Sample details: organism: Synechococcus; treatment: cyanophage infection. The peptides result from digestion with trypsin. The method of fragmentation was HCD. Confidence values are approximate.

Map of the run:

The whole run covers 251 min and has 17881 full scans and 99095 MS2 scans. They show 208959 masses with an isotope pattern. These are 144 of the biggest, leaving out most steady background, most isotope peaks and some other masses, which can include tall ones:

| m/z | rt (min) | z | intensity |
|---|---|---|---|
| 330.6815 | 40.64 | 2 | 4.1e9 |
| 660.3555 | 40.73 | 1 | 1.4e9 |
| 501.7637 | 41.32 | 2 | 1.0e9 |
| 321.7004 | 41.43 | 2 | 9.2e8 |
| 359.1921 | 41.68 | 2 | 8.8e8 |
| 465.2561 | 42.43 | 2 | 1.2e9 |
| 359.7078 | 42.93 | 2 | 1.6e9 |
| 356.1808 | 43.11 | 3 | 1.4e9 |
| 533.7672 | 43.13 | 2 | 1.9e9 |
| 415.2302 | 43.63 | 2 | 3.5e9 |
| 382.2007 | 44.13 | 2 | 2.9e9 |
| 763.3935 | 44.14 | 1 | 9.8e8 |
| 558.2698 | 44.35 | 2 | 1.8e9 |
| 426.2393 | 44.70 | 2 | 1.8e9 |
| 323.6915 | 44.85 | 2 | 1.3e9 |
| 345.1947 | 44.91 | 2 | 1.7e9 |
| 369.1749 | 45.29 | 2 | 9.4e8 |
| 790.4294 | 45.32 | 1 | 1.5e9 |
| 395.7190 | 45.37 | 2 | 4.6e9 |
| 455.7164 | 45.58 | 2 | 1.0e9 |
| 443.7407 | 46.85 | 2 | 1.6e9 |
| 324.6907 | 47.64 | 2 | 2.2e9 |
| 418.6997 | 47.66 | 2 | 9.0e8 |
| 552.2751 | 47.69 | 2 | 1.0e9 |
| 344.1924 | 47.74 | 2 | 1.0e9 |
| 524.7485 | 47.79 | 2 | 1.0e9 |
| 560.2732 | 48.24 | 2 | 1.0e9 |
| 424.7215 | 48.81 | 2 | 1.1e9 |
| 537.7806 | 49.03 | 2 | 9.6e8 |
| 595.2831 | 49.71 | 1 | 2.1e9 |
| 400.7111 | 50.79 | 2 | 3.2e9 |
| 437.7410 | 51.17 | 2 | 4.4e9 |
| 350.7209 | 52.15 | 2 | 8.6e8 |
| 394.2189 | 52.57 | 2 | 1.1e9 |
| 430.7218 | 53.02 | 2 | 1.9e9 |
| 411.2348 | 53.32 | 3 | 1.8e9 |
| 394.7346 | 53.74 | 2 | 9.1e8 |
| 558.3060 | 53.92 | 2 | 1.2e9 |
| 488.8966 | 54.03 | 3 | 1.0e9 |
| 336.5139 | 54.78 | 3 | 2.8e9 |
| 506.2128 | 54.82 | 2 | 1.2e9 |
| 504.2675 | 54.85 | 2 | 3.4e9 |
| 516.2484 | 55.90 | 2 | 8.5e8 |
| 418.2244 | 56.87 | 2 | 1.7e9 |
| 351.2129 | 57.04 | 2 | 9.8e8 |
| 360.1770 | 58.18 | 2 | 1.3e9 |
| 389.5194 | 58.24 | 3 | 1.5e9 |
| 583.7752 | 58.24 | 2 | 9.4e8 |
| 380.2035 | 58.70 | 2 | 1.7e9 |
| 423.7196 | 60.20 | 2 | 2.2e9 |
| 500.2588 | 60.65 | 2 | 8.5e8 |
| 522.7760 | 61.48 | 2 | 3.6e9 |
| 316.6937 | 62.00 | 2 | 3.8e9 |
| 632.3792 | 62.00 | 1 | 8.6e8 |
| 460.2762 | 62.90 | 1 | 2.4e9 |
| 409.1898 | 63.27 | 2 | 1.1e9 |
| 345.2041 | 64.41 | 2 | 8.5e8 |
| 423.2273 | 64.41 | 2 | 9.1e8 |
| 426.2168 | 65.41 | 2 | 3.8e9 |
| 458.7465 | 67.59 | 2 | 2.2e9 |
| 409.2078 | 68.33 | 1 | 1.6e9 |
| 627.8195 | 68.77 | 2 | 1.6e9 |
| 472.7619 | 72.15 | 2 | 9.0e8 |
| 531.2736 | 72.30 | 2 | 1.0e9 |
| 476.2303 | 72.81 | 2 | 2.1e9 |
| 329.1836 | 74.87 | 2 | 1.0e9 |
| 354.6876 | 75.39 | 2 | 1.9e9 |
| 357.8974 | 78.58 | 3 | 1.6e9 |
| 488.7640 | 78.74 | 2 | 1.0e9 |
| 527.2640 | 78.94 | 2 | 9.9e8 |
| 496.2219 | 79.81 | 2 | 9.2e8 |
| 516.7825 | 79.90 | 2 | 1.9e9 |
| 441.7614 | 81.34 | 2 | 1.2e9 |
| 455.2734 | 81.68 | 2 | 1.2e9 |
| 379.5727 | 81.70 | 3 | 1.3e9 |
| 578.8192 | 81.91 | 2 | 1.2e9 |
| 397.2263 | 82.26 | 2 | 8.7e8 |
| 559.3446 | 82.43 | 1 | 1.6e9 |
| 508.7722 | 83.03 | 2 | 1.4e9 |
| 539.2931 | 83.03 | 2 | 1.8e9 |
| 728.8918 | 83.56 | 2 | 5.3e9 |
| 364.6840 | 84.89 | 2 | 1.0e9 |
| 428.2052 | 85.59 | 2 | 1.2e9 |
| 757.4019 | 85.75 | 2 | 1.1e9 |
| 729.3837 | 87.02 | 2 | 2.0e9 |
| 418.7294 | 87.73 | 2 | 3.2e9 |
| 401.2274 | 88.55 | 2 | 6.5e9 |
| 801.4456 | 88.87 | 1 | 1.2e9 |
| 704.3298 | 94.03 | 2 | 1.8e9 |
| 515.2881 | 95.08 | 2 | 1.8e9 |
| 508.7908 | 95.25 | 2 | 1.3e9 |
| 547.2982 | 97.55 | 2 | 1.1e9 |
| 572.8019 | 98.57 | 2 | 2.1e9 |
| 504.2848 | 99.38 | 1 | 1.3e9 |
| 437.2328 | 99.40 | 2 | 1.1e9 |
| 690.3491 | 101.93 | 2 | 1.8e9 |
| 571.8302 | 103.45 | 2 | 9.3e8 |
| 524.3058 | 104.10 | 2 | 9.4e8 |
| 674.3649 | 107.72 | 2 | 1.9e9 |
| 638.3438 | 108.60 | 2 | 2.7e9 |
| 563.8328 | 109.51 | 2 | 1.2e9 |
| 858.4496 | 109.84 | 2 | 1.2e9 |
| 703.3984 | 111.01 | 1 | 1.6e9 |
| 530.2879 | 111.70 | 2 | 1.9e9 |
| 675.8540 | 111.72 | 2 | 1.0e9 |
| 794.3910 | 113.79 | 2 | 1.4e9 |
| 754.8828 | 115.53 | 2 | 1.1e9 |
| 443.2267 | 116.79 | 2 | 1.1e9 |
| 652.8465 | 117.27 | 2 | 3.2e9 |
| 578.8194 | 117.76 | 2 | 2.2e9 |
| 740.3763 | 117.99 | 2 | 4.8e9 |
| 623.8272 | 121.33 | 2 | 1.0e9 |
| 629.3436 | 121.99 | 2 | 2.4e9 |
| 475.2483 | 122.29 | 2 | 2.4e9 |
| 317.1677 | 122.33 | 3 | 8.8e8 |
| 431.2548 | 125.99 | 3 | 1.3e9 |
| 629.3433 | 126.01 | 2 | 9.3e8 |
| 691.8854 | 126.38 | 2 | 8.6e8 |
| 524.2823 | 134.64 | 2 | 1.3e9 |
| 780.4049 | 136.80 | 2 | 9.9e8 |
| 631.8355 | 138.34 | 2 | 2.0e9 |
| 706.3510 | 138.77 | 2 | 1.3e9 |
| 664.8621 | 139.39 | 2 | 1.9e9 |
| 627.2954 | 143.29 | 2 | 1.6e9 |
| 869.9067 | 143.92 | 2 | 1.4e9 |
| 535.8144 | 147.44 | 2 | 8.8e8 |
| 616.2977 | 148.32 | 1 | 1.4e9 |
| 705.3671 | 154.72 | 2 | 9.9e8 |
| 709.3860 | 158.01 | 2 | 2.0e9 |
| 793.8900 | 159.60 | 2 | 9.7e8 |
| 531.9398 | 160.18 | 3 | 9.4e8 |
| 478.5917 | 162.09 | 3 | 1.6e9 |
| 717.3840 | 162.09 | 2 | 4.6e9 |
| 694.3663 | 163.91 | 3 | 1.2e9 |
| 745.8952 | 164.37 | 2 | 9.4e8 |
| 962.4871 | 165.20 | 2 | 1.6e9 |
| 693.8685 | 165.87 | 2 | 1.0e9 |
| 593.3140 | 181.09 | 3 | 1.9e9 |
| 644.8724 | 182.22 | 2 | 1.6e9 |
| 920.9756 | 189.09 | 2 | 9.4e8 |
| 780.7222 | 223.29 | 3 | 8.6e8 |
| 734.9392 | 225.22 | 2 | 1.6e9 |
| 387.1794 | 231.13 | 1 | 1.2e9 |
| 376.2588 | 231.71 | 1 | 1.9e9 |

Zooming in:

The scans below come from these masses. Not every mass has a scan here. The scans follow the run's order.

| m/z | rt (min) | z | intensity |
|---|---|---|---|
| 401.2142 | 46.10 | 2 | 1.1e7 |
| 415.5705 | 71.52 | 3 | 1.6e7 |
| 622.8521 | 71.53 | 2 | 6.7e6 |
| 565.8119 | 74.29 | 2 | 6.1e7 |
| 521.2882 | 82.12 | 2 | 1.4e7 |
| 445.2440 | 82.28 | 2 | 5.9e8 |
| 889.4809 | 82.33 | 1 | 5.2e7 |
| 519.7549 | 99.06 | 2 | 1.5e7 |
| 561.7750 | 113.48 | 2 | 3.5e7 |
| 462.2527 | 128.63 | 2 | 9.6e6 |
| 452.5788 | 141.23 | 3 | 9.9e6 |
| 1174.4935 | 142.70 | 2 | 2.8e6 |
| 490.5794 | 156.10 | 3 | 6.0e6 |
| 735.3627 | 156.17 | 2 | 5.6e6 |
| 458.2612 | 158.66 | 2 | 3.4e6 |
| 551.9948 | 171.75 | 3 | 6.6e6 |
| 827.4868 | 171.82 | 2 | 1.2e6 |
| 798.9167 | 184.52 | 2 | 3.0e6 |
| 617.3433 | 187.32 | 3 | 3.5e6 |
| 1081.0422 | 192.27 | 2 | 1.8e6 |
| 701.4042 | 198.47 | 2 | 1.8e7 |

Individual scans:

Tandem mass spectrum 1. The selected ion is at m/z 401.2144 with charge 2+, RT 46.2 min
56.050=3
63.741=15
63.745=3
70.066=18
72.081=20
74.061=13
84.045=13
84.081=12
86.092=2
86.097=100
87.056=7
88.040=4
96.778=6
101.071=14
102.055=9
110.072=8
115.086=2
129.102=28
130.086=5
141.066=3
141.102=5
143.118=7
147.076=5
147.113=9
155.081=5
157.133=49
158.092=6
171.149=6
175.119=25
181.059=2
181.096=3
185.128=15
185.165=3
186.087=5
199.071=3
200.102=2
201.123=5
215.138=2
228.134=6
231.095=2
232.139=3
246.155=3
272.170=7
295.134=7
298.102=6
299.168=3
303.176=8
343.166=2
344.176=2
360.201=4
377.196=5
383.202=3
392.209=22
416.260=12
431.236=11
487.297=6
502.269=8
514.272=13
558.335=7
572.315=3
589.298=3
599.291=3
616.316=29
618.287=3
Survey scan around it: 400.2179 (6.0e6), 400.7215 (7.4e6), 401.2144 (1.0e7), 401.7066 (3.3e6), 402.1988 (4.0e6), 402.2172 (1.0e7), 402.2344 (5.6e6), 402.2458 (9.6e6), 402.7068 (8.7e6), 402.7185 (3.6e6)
Top candidate: QDAALQR
Reliability: near certain, 99%
Ion assignments: 84.045 = imm. Q-NH3; 86.097 = imm. L/I; 88.040 = imm. D; 101.071 = a1; 158.092 = y1-NH3; 175.119 = y1; 298.102 = b3-NH3; 303.176 = y2; 392.209 = prec-H2O(2+); 416.260 = y3; 487.297 = y4; 558.335 = y5

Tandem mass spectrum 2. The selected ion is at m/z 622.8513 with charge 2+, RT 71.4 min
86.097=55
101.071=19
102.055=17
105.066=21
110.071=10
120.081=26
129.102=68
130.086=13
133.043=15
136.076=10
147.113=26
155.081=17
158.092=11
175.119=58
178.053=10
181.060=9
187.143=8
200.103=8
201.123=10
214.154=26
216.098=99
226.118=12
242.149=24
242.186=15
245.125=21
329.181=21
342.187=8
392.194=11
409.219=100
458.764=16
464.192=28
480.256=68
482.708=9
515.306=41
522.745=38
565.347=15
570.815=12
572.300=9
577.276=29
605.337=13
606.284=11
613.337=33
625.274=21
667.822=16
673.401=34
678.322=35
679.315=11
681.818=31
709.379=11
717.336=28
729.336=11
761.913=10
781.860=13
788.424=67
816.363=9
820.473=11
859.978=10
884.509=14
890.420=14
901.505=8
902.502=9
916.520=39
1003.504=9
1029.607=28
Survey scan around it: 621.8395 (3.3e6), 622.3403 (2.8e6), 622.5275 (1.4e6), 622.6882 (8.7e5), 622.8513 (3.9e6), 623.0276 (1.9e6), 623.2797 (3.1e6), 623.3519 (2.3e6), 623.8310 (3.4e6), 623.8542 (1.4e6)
Top candidate: SQLKDGQITVR
Reliability: near certain, 99%
Ion assignments: 86.097 = imm. L/I; 101.071 = imm. Q; 158.092 = y1-NH3; 175.119 = y1; 216.098 = b2; 329.181 = b3; 458.764 = y8(2+); 515.306 = y9(2+); 572.300 = b5; 673.401 = y6; 788.424 = y7; 916.520 = y8; 1029.607 = y9

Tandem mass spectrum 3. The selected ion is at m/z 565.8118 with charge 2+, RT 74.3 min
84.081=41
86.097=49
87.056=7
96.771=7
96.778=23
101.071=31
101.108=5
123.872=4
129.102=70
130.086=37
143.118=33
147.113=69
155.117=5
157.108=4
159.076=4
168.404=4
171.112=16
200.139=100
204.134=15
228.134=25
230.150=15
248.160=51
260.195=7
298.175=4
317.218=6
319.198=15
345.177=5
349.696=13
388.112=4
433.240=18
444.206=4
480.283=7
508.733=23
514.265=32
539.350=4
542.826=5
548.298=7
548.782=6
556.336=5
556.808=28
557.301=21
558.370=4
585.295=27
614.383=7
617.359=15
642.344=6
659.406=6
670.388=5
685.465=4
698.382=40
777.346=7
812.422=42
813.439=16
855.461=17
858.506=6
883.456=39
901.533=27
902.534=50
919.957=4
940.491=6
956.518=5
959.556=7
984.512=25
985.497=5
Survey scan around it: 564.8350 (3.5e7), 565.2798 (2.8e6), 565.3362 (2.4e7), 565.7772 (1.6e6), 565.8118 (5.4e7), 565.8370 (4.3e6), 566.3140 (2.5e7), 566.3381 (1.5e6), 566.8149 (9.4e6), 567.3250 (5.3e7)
Top candidate: RLEDAINATK
Reliability: likely, 75%
Other possibilities: RIEDALNATK, long shot, 25%
I/L variants: identical fragment masses.
Ion assignments under the best match: 84.081 = imm. K-NH3; 86.097 = imm. L/I; 87.056 = imm. N; 101.108 = imm. K; 129.102 = y1-H2O; 130.086 = y1-NH3; 147.113 = y1; 200.139 = internal-IN-CO; 228.134 = internal-IN; 230.150 = y2-H2O; 248.160 = y2; 319.198 = y3; 349.696 = b6(2+); 433.240 = y4; 514.265 = b4; 556.808 = prec-H2O(2+); 557.301 = prec-NH3(2+); 585.295 = b5; 617.359 = y6; 670.388 = a6; 698.382 = b6; 812.422 = b7; 883.456 = b8; 956.518 = y9-H2O; 984.512 = b9

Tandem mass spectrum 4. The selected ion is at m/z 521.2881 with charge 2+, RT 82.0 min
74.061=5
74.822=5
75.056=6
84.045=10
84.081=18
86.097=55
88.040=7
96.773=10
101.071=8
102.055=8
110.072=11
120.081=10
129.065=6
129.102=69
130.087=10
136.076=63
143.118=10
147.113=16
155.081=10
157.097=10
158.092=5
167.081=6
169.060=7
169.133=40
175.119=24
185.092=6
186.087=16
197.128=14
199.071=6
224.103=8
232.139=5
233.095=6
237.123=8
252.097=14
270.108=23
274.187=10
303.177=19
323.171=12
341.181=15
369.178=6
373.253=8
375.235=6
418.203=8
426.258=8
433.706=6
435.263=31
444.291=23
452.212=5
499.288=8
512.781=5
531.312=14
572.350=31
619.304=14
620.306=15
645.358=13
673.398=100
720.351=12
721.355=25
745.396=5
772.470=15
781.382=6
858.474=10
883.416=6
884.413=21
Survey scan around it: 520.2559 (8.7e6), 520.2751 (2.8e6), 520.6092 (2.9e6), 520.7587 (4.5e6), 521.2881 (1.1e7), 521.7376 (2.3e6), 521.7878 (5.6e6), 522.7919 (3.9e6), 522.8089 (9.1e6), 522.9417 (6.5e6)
Top candidate: DGPVTQAVVR
Reliability: near certain, 99%
Ion assignments: 74.061 = imm. T; 84.045 = imm. Q-NH3; 88.040 = a1; 101.071 = imm. Q; 158.092 = y1-NH3; 175.119 = y1; 252.097 = b3-H2O; 270.108 = b3; 274.187 = y2; 341.181 = a4; 369.178 = b4; 373.253 = y3; 426.258 = y8-H2O(2+); 435.263 = y8(2+); 444.291 = y4; 452.212 = b5-H2O; 572.350 = y5; 673.398 = y6; 772.470 = y7

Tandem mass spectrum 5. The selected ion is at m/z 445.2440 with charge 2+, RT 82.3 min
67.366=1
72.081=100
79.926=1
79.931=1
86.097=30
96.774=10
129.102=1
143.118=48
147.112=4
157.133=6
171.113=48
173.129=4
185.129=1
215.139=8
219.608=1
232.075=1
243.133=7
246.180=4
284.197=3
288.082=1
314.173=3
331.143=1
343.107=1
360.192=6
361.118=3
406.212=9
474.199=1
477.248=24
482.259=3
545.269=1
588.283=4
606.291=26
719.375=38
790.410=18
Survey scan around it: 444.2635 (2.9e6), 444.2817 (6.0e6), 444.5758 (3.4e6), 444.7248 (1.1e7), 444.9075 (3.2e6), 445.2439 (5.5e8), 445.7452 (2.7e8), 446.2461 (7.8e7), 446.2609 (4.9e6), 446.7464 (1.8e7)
Top candidate: VALEAC[Carbamidomethyl]VK
Reliability: near certain, 99%
Ion assignments: 72.081 = imm. V; 86.097 = imm. L/I; 129.102 = y1-H2O; 143.118 = a2; 147.112 = y1; 157.133 = internal-AL-CO; 171.113 = b2; 185.129 = internal-AL; 215.139 = internal-LE-CO; 232.075 = internal-AC[Carbamidomethyl]; 243.133 = internal-LE; 246.180 = y2; 284.197 = b3; 314.173 = internal-ALE; 331.143 = internal-AC[Carbamidomethyl]V; 343.107 = internal-EAC[Carbamidomethyl]-H2O; 360.192 = y6(2+); 361.118 = internal-EAC[Carbamidomethyl]; 406.212 = y3; 474.199 = internal-LEAC[Carbamidomethyl]; 477.248 = y4; 588.283 = y5-H2O; 606.291 = y5; 719.375 = y6; 790.410 = y7

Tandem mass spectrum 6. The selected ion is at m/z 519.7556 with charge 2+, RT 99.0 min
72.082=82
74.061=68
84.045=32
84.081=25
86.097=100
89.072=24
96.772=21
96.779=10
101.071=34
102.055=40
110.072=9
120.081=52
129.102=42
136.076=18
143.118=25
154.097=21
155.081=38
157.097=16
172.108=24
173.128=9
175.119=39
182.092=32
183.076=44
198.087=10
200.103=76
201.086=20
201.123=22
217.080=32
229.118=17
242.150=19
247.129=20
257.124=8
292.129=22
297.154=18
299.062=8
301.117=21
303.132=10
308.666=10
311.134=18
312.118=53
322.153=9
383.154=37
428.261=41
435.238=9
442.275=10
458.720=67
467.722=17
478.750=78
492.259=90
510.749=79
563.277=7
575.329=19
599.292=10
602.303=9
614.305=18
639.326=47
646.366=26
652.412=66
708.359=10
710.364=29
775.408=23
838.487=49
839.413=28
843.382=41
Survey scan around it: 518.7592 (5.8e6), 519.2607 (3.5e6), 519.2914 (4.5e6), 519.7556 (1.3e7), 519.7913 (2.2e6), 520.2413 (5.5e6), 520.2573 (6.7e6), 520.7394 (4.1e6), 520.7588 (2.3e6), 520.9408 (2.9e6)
Top candidate: QAEAFGLM[Oxidation]R
Reliability: near certain, 99%
Ion assignments: 84.045 = imm. E-H2O; 86.097 = imm. L/I; 101.071 = a1; 102.055 = imm. E; 120.081 = imm. F; 172.108 = a2; 175.119 = y1; 182.092 = b2-H2O; 183.076 = b2-NH3; 200.103 = b2; 311.134 = b3-H2O; 312.118 = b3-NH3; 322.153 = y2; 383.154 = b4-NH3; 428.261 = y4-CH4SO; 435.238 = y3; 492.259 = y4; 510.749 = prec-H2O(2+); 575.329 = y5-CH4SO; 639.326 = y5; 646.366 = y6-CH4SO; 710.364 = y6; 775.408 = y7-CH4SO; 839.413 = y7

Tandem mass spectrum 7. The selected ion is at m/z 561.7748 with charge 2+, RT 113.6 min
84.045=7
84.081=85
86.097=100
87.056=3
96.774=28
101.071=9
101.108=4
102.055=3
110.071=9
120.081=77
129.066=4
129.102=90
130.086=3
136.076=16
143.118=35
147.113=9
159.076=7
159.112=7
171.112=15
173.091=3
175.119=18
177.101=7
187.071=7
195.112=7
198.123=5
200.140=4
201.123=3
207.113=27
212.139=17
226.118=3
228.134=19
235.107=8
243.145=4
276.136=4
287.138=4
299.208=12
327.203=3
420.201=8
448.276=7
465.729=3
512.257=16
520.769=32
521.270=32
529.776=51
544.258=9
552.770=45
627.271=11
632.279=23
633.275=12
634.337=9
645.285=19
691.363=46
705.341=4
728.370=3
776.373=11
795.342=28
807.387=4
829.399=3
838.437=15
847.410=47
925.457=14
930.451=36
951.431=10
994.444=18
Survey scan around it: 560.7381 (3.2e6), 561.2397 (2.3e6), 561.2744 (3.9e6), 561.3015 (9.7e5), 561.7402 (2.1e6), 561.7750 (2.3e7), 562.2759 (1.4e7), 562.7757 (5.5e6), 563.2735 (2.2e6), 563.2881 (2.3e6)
Top candidate: GLGVYPDNMR picked at isotope +1
Reliability: likely, 75%
Ion assignments: 86.097 = imm. L/I; 87.056 = imm. N; 136.076 = imm. Y; 143.118 = a2; 171.112 = b2; 175.119 = y1; 200.140 = a3; 228.134 = b3; 299.208 = a4; 327.203 = b4; 420.201 = y3; 632.279 = y5; 795.342 = y6; 951.431 = y8

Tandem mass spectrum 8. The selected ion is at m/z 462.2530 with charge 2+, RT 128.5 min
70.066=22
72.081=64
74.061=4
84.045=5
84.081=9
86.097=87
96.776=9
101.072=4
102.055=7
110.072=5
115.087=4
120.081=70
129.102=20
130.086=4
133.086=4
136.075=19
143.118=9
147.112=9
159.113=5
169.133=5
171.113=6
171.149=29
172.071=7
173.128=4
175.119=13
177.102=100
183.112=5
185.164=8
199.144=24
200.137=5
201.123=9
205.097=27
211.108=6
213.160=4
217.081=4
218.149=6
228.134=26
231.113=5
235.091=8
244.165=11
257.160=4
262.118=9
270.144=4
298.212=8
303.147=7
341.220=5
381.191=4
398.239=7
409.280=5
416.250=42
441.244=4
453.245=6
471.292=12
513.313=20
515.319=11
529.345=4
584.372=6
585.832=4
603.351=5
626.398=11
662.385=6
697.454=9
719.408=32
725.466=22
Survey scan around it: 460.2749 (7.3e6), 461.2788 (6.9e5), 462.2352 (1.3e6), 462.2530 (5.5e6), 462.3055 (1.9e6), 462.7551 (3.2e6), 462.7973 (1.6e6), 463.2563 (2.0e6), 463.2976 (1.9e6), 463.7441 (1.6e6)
Top candidate: GFGFVPTAK
Reliability: near certain, 99%
Ion assignments: 70.066 = imm. P; 72.081 = imm. V; 74.061 = imm. T; 84.081 = imm. K-NH3; 120.081 = imm. F; 129.102 = y1-H2O; 130.086 = y1-NH3; 147.112 = y1; 177.102 = a2; 200.137 = y2-H2O; 201.123 = y2-NH3; 205.097 = b2; 218.149 = y2; 262.118 = b3; 270.144 = internal-PTA; 398.239 = y4-H2O; 416.250 = y4; 453.245 = prec-H2O(2+); 515.319 = y5; 662.385 = y6; 719.408 = y7

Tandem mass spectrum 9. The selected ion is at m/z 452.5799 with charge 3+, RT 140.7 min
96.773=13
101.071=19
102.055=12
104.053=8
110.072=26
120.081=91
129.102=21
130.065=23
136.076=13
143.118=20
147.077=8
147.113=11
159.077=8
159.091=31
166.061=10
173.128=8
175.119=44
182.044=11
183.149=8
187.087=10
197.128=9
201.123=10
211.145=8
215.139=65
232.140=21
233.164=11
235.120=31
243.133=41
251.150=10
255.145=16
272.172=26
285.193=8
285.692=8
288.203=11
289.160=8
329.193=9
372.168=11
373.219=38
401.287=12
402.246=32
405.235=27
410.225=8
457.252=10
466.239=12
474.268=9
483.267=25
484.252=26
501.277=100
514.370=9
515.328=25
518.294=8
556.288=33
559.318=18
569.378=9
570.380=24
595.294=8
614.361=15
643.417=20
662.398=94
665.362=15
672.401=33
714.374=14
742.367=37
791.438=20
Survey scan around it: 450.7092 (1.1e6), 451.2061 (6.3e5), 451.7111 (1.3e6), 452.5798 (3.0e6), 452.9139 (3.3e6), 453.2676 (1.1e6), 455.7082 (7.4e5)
Top candidate: FSHLAWIQTPR
Reliability: near certain, 99%
Ion assignments: 101.071 = imm. Q; 110.072 = imm. H; 120.081 = imm. F; 159.091 = imm. W; 175.119 = y1; 251.150 = internal-HL; 255.145 = y2-NH3; 272.172 = y2; 372.168 = b3; 373.219 = y3; 483.267 = y4-H2O; 484.252 = y4-NH3; 501.277 = y4; 556.288 = b5; 614.361 = y5; 714.374 = a6; 742.367 = b6

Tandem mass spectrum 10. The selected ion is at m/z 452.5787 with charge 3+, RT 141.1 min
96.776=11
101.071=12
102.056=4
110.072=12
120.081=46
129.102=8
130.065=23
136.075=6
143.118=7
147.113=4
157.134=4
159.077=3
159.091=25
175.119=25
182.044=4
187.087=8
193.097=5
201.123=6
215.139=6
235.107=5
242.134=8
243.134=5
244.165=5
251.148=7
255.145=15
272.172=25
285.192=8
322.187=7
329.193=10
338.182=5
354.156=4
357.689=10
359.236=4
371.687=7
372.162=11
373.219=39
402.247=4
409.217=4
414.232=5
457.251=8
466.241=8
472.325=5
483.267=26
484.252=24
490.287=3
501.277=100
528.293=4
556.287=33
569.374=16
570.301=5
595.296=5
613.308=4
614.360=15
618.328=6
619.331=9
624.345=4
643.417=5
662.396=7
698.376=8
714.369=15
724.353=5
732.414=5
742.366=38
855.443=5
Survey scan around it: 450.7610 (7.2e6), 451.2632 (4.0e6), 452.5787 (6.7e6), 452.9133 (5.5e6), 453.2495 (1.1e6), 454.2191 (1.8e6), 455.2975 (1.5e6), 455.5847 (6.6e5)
Same precursor as scan 9 and at about the same time. Shared peaks include scan 9's b3, b5, b6, y1, y2, y3, y4 and y5.
Top candidate: FSHLAWIQTPR
Reliability: near certain, 99%
Ion assignments: 101.071 = imm. Q; 110.072 = imm. H; 120.081 = imm. F; 159.091 = imm. W; 175.119 = y1; 235.107 = b2; 242.134 = y4-H2O(2+); 251.148 = internal-HL; 255.145 = y2-NH3; 272.172 = y2; 322.187 = internal-HLA; 338.182 = internal-SHL; 354.156 = b3-H2O; 371.687 = b6(2+); 372.162 = b3; 373.219 = y3; 409.217 = internal-SHLA; 483.267 = y4-H2O; 484.252 = y4-NH3; 501.277 = y4; 528.293 = a5; 556.287 = b5; 614.360 = y5; 714.369 = a6; 724.353 = b6-H2O; 742.366 = b6; 855.443 = b7

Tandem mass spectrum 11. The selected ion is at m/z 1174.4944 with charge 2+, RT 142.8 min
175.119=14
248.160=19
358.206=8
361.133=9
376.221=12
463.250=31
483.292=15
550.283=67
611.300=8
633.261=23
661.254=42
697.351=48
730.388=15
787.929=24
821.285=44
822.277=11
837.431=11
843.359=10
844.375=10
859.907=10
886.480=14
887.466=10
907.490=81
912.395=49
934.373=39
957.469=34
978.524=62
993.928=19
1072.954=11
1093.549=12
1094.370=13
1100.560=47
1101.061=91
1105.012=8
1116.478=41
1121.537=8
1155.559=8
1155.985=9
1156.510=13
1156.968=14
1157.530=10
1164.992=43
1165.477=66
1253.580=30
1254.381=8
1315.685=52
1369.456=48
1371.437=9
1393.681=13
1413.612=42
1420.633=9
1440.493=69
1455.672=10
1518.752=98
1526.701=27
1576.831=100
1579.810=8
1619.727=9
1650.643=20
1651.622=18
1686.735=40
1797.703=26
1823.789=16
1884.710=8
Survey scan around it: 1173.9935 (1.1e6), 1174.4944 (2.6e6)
Top candidate: DSGTYHC[Carbamidomethyl]IC[Carbamidomethyl]C[Carbamidomethyl]DAPLFSSQTK picked at isotope +1
Reliability: near certain, 99%
Ion assignments: 248.160 = y2; 358.206 = y3-H2O; 361.133 = b4; 376.221 = y3; 463.250 = y4; 550.283 = y5; 633.261 = a6; 661.254 = b6; 697.351 = y6; 821.285 = b7; 907.490 = y8; 912.395 = y15(2+); 934.373 = b8; 978.524 = y9; 993.928 = y16(2+); 1072.954 = y18(2+); 1093.549 = y10; 1116.478 = y19(2+); 1164.992 = prec-H2O(2+); 1165.477 = prec-NH3(2+); 1253.580 = y11; 1369.456 = b11; 1413.612 = y12; 1440.493 = b12; 1526.701 = y13; 1650.643 = b14; 1686.735 = y14; 1797.703 = b15; 1823.789 = y15

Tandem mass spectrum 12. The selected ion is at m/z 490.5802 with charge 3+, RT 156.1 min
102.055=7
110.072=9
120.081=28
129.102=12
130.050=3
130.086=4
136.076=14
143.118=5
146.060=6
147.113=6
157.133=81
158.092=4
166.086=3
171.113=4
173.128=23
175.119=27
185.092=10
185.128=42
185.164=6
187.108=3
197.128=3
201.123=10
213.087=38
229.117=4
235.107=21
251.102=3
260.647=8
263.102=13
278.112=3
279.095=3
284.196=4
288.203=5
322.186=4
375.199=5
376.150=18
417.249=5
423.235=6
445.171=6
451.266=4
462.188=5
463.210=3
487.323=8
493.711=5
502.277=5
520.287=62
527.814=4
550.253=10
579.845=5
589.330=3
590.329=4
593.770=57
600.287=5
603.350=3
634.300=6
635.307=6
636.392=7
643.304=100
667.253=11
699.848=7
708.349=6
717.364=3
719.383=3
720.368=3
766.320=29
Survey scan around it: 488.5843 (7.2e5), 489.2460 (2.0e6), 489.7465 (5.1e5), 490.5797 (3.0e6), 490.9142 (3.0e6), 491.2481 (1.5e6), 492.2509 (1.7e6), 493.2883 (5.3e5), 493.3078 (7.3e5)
Top candidate: ALVSLAEEDPTFR with a sodium ion in place of a proton (+21.982 Da); the site is not settled
Reliability: very likely, 90%
Ion assignments: 102.055 = imm. E; 120.081 = imm. F; 157.133 = a2; 158.092 = y1-NH3; 173.128 = internal-SL-CO; 175.119 = y1; 185.092 = internal-DP-CO; 185.128 = b2; 187.108 = internal-VS; 201.123 = internal-SL; 213.087 = internal-DP; 260.647 = y4(2+); 284.196 = b3; 322.186 = y2; 423.235 = y3; 493.711 = y8(2+); 502.277 = y4-H2O; 520.287 = y4; 550.253 = y9(2+); 593.770 = y10(2+); 634.300 = y11-H2O(2+); 635.307 = y5; 643.304 = y11(2+); 699.848 = y12(2+)

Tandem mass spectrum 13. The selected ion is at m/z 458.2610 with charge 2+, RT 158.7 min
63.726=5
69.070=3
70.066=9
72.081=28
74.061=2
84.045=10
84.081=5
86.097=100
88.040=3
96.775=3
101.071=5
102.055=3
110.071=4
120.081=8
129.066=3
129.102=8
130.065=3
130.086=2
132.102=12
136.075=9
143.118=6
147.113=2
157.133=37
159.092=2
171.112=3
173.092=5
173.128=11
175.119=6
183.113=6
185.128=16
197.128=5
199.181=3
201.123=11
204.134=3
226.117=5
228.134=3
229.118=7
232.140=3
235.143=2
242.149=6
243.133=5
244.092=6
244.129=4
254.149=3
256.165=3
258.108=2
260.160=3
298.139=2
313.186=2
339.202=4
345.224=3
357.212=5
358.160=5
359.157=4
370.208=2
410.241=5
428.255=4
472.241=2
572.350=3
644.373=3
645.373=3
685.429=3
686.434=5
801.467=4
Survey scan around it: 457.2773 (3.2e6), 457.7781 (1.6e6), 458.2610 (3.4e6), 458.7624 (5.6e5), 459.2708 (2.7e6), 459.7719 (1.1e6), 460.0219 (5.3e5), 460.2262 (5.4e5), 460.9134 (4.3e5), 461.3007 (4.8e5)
Top candidate: AIATALDQI
Reliability: near certain, 99%
Ion assignments: 74.061 = imm. T; 84.045 = imm. Q-NH3; 86.097 = imm. L/I; 88.040 = imm. D; 101.071 = imm. Q; 132.102 = y1; 157.133 = a2; 173.092 = internal-AT; 185.128 = b2; 201.123 = internal-LD-CO; 226.117 = internal-ATA-H2O; 229.118 = internal-LD; 242.149 = y2-H2O; 243.133 = y2-NH3; 244.092 = internal-DQ; 244.129 = internal-ATA; 256.165 = b3; 260.160 = y2; 339.202 = b4-H2O; 357.212 = b4; 358.160 = y3-NH3; 410.241 = b5-H2O

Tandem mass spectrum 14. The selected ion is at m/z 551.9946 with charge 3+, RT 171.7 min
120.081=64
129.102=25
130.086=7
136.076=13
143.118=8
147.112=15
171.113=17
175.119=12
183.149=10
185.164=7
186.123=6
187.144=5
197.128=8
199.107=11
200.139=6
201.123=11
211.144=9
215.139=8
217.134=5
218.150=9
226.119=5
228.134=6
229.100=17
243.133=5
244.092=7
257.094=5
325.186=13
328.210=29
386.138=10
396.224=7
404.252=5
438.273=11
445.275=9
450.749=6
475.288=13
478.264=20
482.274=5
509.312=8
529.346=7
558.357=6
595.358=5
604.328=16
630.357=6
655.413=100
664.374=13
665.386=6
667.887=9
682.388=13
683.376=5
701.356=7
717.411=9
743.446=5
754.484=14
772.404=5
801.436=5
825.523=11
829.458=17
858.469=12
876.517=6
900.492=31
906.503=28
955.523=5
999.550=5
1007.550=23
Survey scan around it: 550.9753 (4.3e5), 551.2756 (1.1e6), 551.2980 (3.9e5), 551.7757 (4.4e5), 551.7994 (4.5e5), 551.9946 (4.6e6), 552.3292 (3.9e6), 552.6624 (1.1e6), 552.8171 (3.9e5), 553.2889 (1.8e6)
Top candidate: KAPGAGLSFAVPINLAK
Reliability: near certain, 99%
Ion assignments: 120.081 = imm. F; 129.102 = y1-H2O; 130.086 = y1-NH3; 143.118 = internal-GL-CO; 147.112 = y1; 171.113 = internal-GL; 183.149 = internal-PI-CO; 197.128 = internal-VP; 200.139 = b2; 201.123 = y2-NH3; 211.144 = internal-PI; 218.150 = y2; 226.119 = internal-APG; 228.134 = internal-IN; 325.186 = internal-PIN; 328.210 = y6(2+); 396.224 = internal-PGAGL; 438.273 = internal-PINL; 445.275 = y4; 450.749 = b10(2+); 482.274 = b6; 509.312 = internal-PINLA; 558.357 = y5; 595.358 = b7; 655.413 = y6; 664.374 = b8-H2O; 682.388 = b8; 754.484 = y7; 825.523 = y8; 829.458 = b9; 900.492 = b10; 999.550 = b11

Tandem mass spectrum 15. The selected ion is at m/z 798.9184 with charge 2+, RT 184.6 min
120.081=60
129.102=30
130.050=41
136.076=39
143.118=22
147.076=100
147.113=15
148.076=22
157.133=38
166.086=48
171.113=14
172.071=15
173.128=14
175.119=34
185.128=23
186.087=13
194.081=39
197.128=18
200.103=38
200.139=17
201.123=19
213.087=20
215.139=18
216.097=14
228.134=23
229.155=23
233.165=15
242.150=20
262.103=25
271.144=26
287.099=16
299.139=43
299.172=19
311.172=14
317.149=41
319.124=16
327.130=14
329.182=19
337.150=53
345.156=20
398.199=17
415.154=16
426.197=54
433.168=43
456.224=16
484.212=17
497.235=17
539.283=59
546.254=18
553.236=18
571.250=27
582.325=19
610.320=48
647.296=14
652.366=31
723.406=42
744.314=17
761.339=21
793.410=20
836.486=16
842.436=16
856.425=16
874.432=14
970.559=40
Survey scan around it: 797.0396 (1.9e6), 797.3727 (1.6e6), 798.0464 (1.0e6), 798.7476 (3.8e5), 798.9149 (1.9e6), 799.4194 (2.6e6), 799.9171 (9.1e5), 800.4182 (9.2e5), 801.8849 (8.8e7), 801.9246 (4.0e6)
Top candidate: ALPDGGVIINTLNGDQ
Reliability: near certain, 99%
Ion assignments: 130.050 = y1-NH3; 147.076 = y1; 157.133 = a2; 185.128 = b2; 262.103 = y2; 287.099 = internal-NGD; 311.172 = internal-INT-H2O; 319.124 = y3; 327.130 = internal-PDGG; 329.182 = internal-INT; 415.154 = y4-H2O; 426.197 = internal-PDGGV; 433.168 = y4; 539.283 = internal-PDGGVI; 546.254 = y5; 582.325 = a7; 610.320 = b7; 647.296 = y6; 723.406 = b8; 744.314 = y7-NH3; 761.339 = y7; 836.486 = b9; 856.425 = y8-H2O; 874.432 = y8

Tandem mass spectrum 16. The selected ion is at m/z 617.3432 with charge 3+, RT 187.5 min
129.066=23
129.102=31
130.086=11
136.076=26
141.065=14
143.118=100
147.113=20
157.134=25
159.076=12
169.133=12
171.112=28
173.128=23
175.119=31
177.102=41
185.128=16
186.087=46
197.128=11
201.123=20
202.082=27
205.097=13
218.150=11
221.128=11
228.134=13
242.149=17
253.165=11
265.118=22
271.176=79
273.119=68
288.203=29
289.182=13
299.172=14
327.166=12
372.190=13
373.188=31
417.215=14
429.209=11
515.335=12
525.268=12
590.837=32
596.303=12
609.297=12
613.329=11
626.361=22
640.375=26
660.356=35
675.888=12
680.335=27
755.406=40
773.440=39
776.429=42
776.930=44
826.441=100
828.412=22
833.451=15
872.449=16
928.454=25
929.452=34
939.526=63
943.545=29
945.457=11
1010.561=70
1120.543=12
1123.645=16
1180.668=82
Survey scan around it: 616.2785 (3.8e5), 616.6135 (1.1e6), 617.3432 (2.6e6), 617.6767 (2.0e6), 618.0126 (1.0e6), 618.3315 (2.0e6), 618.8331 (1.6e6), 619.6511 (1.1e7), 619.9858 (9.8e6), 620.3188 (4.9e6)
Top candidate: GAGISNAVGLAIAESHLAAK
Reliability: near certain, 99%
Ion assignments: 129.066 = b2; 129.102 = y1-H2O; 130.086 = y1-NH3; 147.113 = y1; 186.087 = b3; 201.123 = y2-NH3; 218.150 = y2; 228.134 = internal-AVG; 242.149 = internal-AGI; 271.176 = y3-H2O; 273.119 = internal-SNA; 299.172 = b4; 372.190 = internal-GISN; 590.837 = y12(2+); 626.361 = y6; 640.375 = y13(2+); 675.888 = y14(2+); 755.406 = y7; 776.429 = y16(2+); 776.930 = y16(2+) 13C; 826.441 = y8; 939.526 = y9; 1010.561 = y10; 1123.645 = y11; 1180.668 = y12

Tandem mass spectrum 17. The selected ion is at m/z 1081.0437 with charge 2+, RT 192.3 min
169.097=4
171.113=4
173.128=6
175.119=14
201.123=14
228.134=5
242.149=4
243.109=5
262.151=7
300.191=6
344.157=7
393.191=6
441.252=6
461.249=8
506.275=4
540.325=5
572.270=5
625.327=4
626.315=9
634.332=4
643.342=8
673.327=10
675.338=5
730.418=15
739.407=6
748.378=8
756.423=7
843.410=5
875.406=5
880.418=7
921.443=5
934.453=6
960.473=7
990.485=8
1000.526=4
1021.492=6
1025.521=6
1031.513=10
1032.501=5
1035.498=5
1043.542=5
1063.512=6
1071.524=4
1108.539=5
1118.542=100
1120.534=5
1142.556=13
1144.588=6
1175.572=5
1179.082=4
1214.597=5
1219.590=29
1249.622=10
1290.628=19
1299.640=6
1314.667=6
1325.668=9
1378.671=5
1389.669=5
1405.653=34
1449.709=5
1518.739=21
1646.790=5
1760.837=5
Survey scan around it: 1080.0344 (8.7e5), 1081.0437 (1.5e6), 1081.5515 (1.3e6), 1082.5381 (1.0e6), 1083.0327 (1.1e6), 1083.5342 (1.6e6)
Top candidate: SLVTNQLDATPSWNQLMSR
Reliability: near certain, 99%
Ion assignments: 173.128 = a2; 175.119 = y1; 201.123 = b2; 242.149 = internal-QL; 243.109 = internal-NQ; 262.151 = y2; 300.191 = b3; 344.157 = internal-TNQ; 393.191 = y3; 506.275 = y4; 625.327 = b6-H2O; 626.315 = b6-NH3; 634.332 = y5; 643.342 = b6; 748.378 = y6; 756.423 = b7; 934.453 = y7; 1021.492 = y8; 1025.521 = b10-H2O; 1043.542 = b10; 1118.542 = y9; 1219.590 = y10; 1290.628 = y11; 1405.653 = y12; 1518.739 = y13; 1646.790 = y14; 1760.837 = y15

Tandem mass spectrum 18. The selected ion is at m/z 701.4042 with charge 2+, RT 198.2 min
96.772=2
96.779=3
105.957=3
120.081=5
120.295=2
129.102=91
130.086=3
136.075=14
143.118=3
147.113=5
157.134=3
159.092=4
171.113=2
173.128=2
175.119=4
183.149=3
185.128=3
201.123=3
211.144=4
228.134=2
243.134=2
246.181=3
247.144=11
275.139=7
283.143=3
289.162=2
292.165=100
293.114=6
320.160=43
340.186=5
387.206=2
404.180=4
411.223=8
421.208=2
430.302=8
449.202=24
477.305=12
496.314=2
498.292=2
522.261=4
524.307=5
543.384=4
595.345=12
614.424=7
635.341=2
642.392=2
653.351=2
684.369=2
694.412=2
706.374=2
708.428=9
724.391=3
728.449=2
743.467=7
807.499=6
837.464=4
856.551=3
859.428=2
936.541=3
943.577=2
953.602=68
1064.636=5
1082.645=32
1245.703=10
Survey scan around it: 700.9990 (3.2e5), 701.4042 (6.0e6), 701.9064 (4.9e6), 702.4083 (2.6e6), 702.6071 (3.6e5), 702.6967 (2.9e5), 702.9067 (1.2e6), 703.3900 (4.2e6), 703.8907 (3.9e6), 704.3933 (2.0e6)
Top candidate: [Carbamidomethyl]-VYEPLEAIALVK
Reliability: very likely, 85%
Ion assignments: 129.102 = a1; 130.086 = y1-NH3; 136.075 = imm. Y; 147.113 = y1; 157.134 = internal-AI-CO; 183.149 = internal-PL-CO; 185.128 = internal-AI; 211.144 = internal-PL; 243.134 = internal-LE; 246.181 = y2; 292.165 = a2; 293.114 = internal-YE; 320.160 = b2; 340.186 = internal-EPL; 411.223 = internal-PLEA; 421.208 = a3; 430.302 = y4; 449.202 = b3; 477.305 = y9(2+); 524.307 = internal-PLEAI; 543.384 = y5; 595.345 = internal-PLEAIA; 614.424 = y6; 743.467 = y7; 856.551 = y8; 953.602 = y9; 1064.636 = y10-H2O; 1082.645 = y10; 1245.703 = y11

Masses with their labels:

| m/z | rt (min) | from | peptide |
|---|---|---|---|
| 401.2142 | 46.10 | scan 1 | QDAALQR |
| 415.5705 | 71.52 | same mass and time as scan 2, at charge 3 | SQLKDGQITVR |
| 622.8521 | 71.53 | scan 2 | SQLKDGQITVR |
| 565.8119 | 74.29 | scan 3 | RLEDAINATK (I or L uncertain) |
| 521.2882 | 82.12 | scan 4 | DGPVTQAVVR |
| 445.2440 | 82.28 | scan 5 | VALEAC[Carbamidomethyl]VK |
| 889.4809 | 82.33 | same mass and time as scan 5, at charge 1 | VALEAC[Carbamidomethyl]VK |
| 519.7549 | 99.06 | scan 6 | QAEAFGLM[Oxidation]R |
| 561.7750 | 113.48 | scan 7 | GLGVYPDNMR picked at isotope +1 (uncertain) |
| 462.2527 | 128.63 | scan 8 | GFGFVPTAK |
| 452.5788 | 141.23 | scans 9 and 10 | FSHLAWIQTPR |
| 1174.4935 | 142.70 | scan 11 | DSGTYHC[Carbamidomethyl]IC[Carbamidomethyl]C[Carbamidomethyl]DAPLFSSQTK picked at isotope +1 |
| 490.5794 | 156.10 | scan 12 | ALVSLAEEDPTFR, carrying a sodium ion in place of a proton (+21.982 Da) at an undetermined site |
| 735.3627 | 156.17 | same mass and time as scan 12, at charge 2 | ALVSLAEEDPTFR, carrying a sodium ion in place of a proton (+21.982 Da) at an undetermined site |
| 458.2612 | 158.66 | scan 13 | AIATALDQI |
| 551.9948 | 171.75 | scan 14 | KAPGAGLSFAVPINLAK |
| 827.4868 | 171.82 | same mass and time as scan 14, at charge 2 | KAPGAGLSFAVPINLAK |
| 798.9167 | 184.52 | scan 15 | ALPDGGVIINTLNGDQ |
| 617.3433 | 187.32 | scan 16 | GAGISNAVGLAIAESHLAAK |
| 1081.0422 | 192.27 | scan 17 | SLVTNQLDATPSWNQLMSR |
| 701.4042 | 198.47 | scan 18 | [Carbamidomethyl]-VYEPLEAIALVK |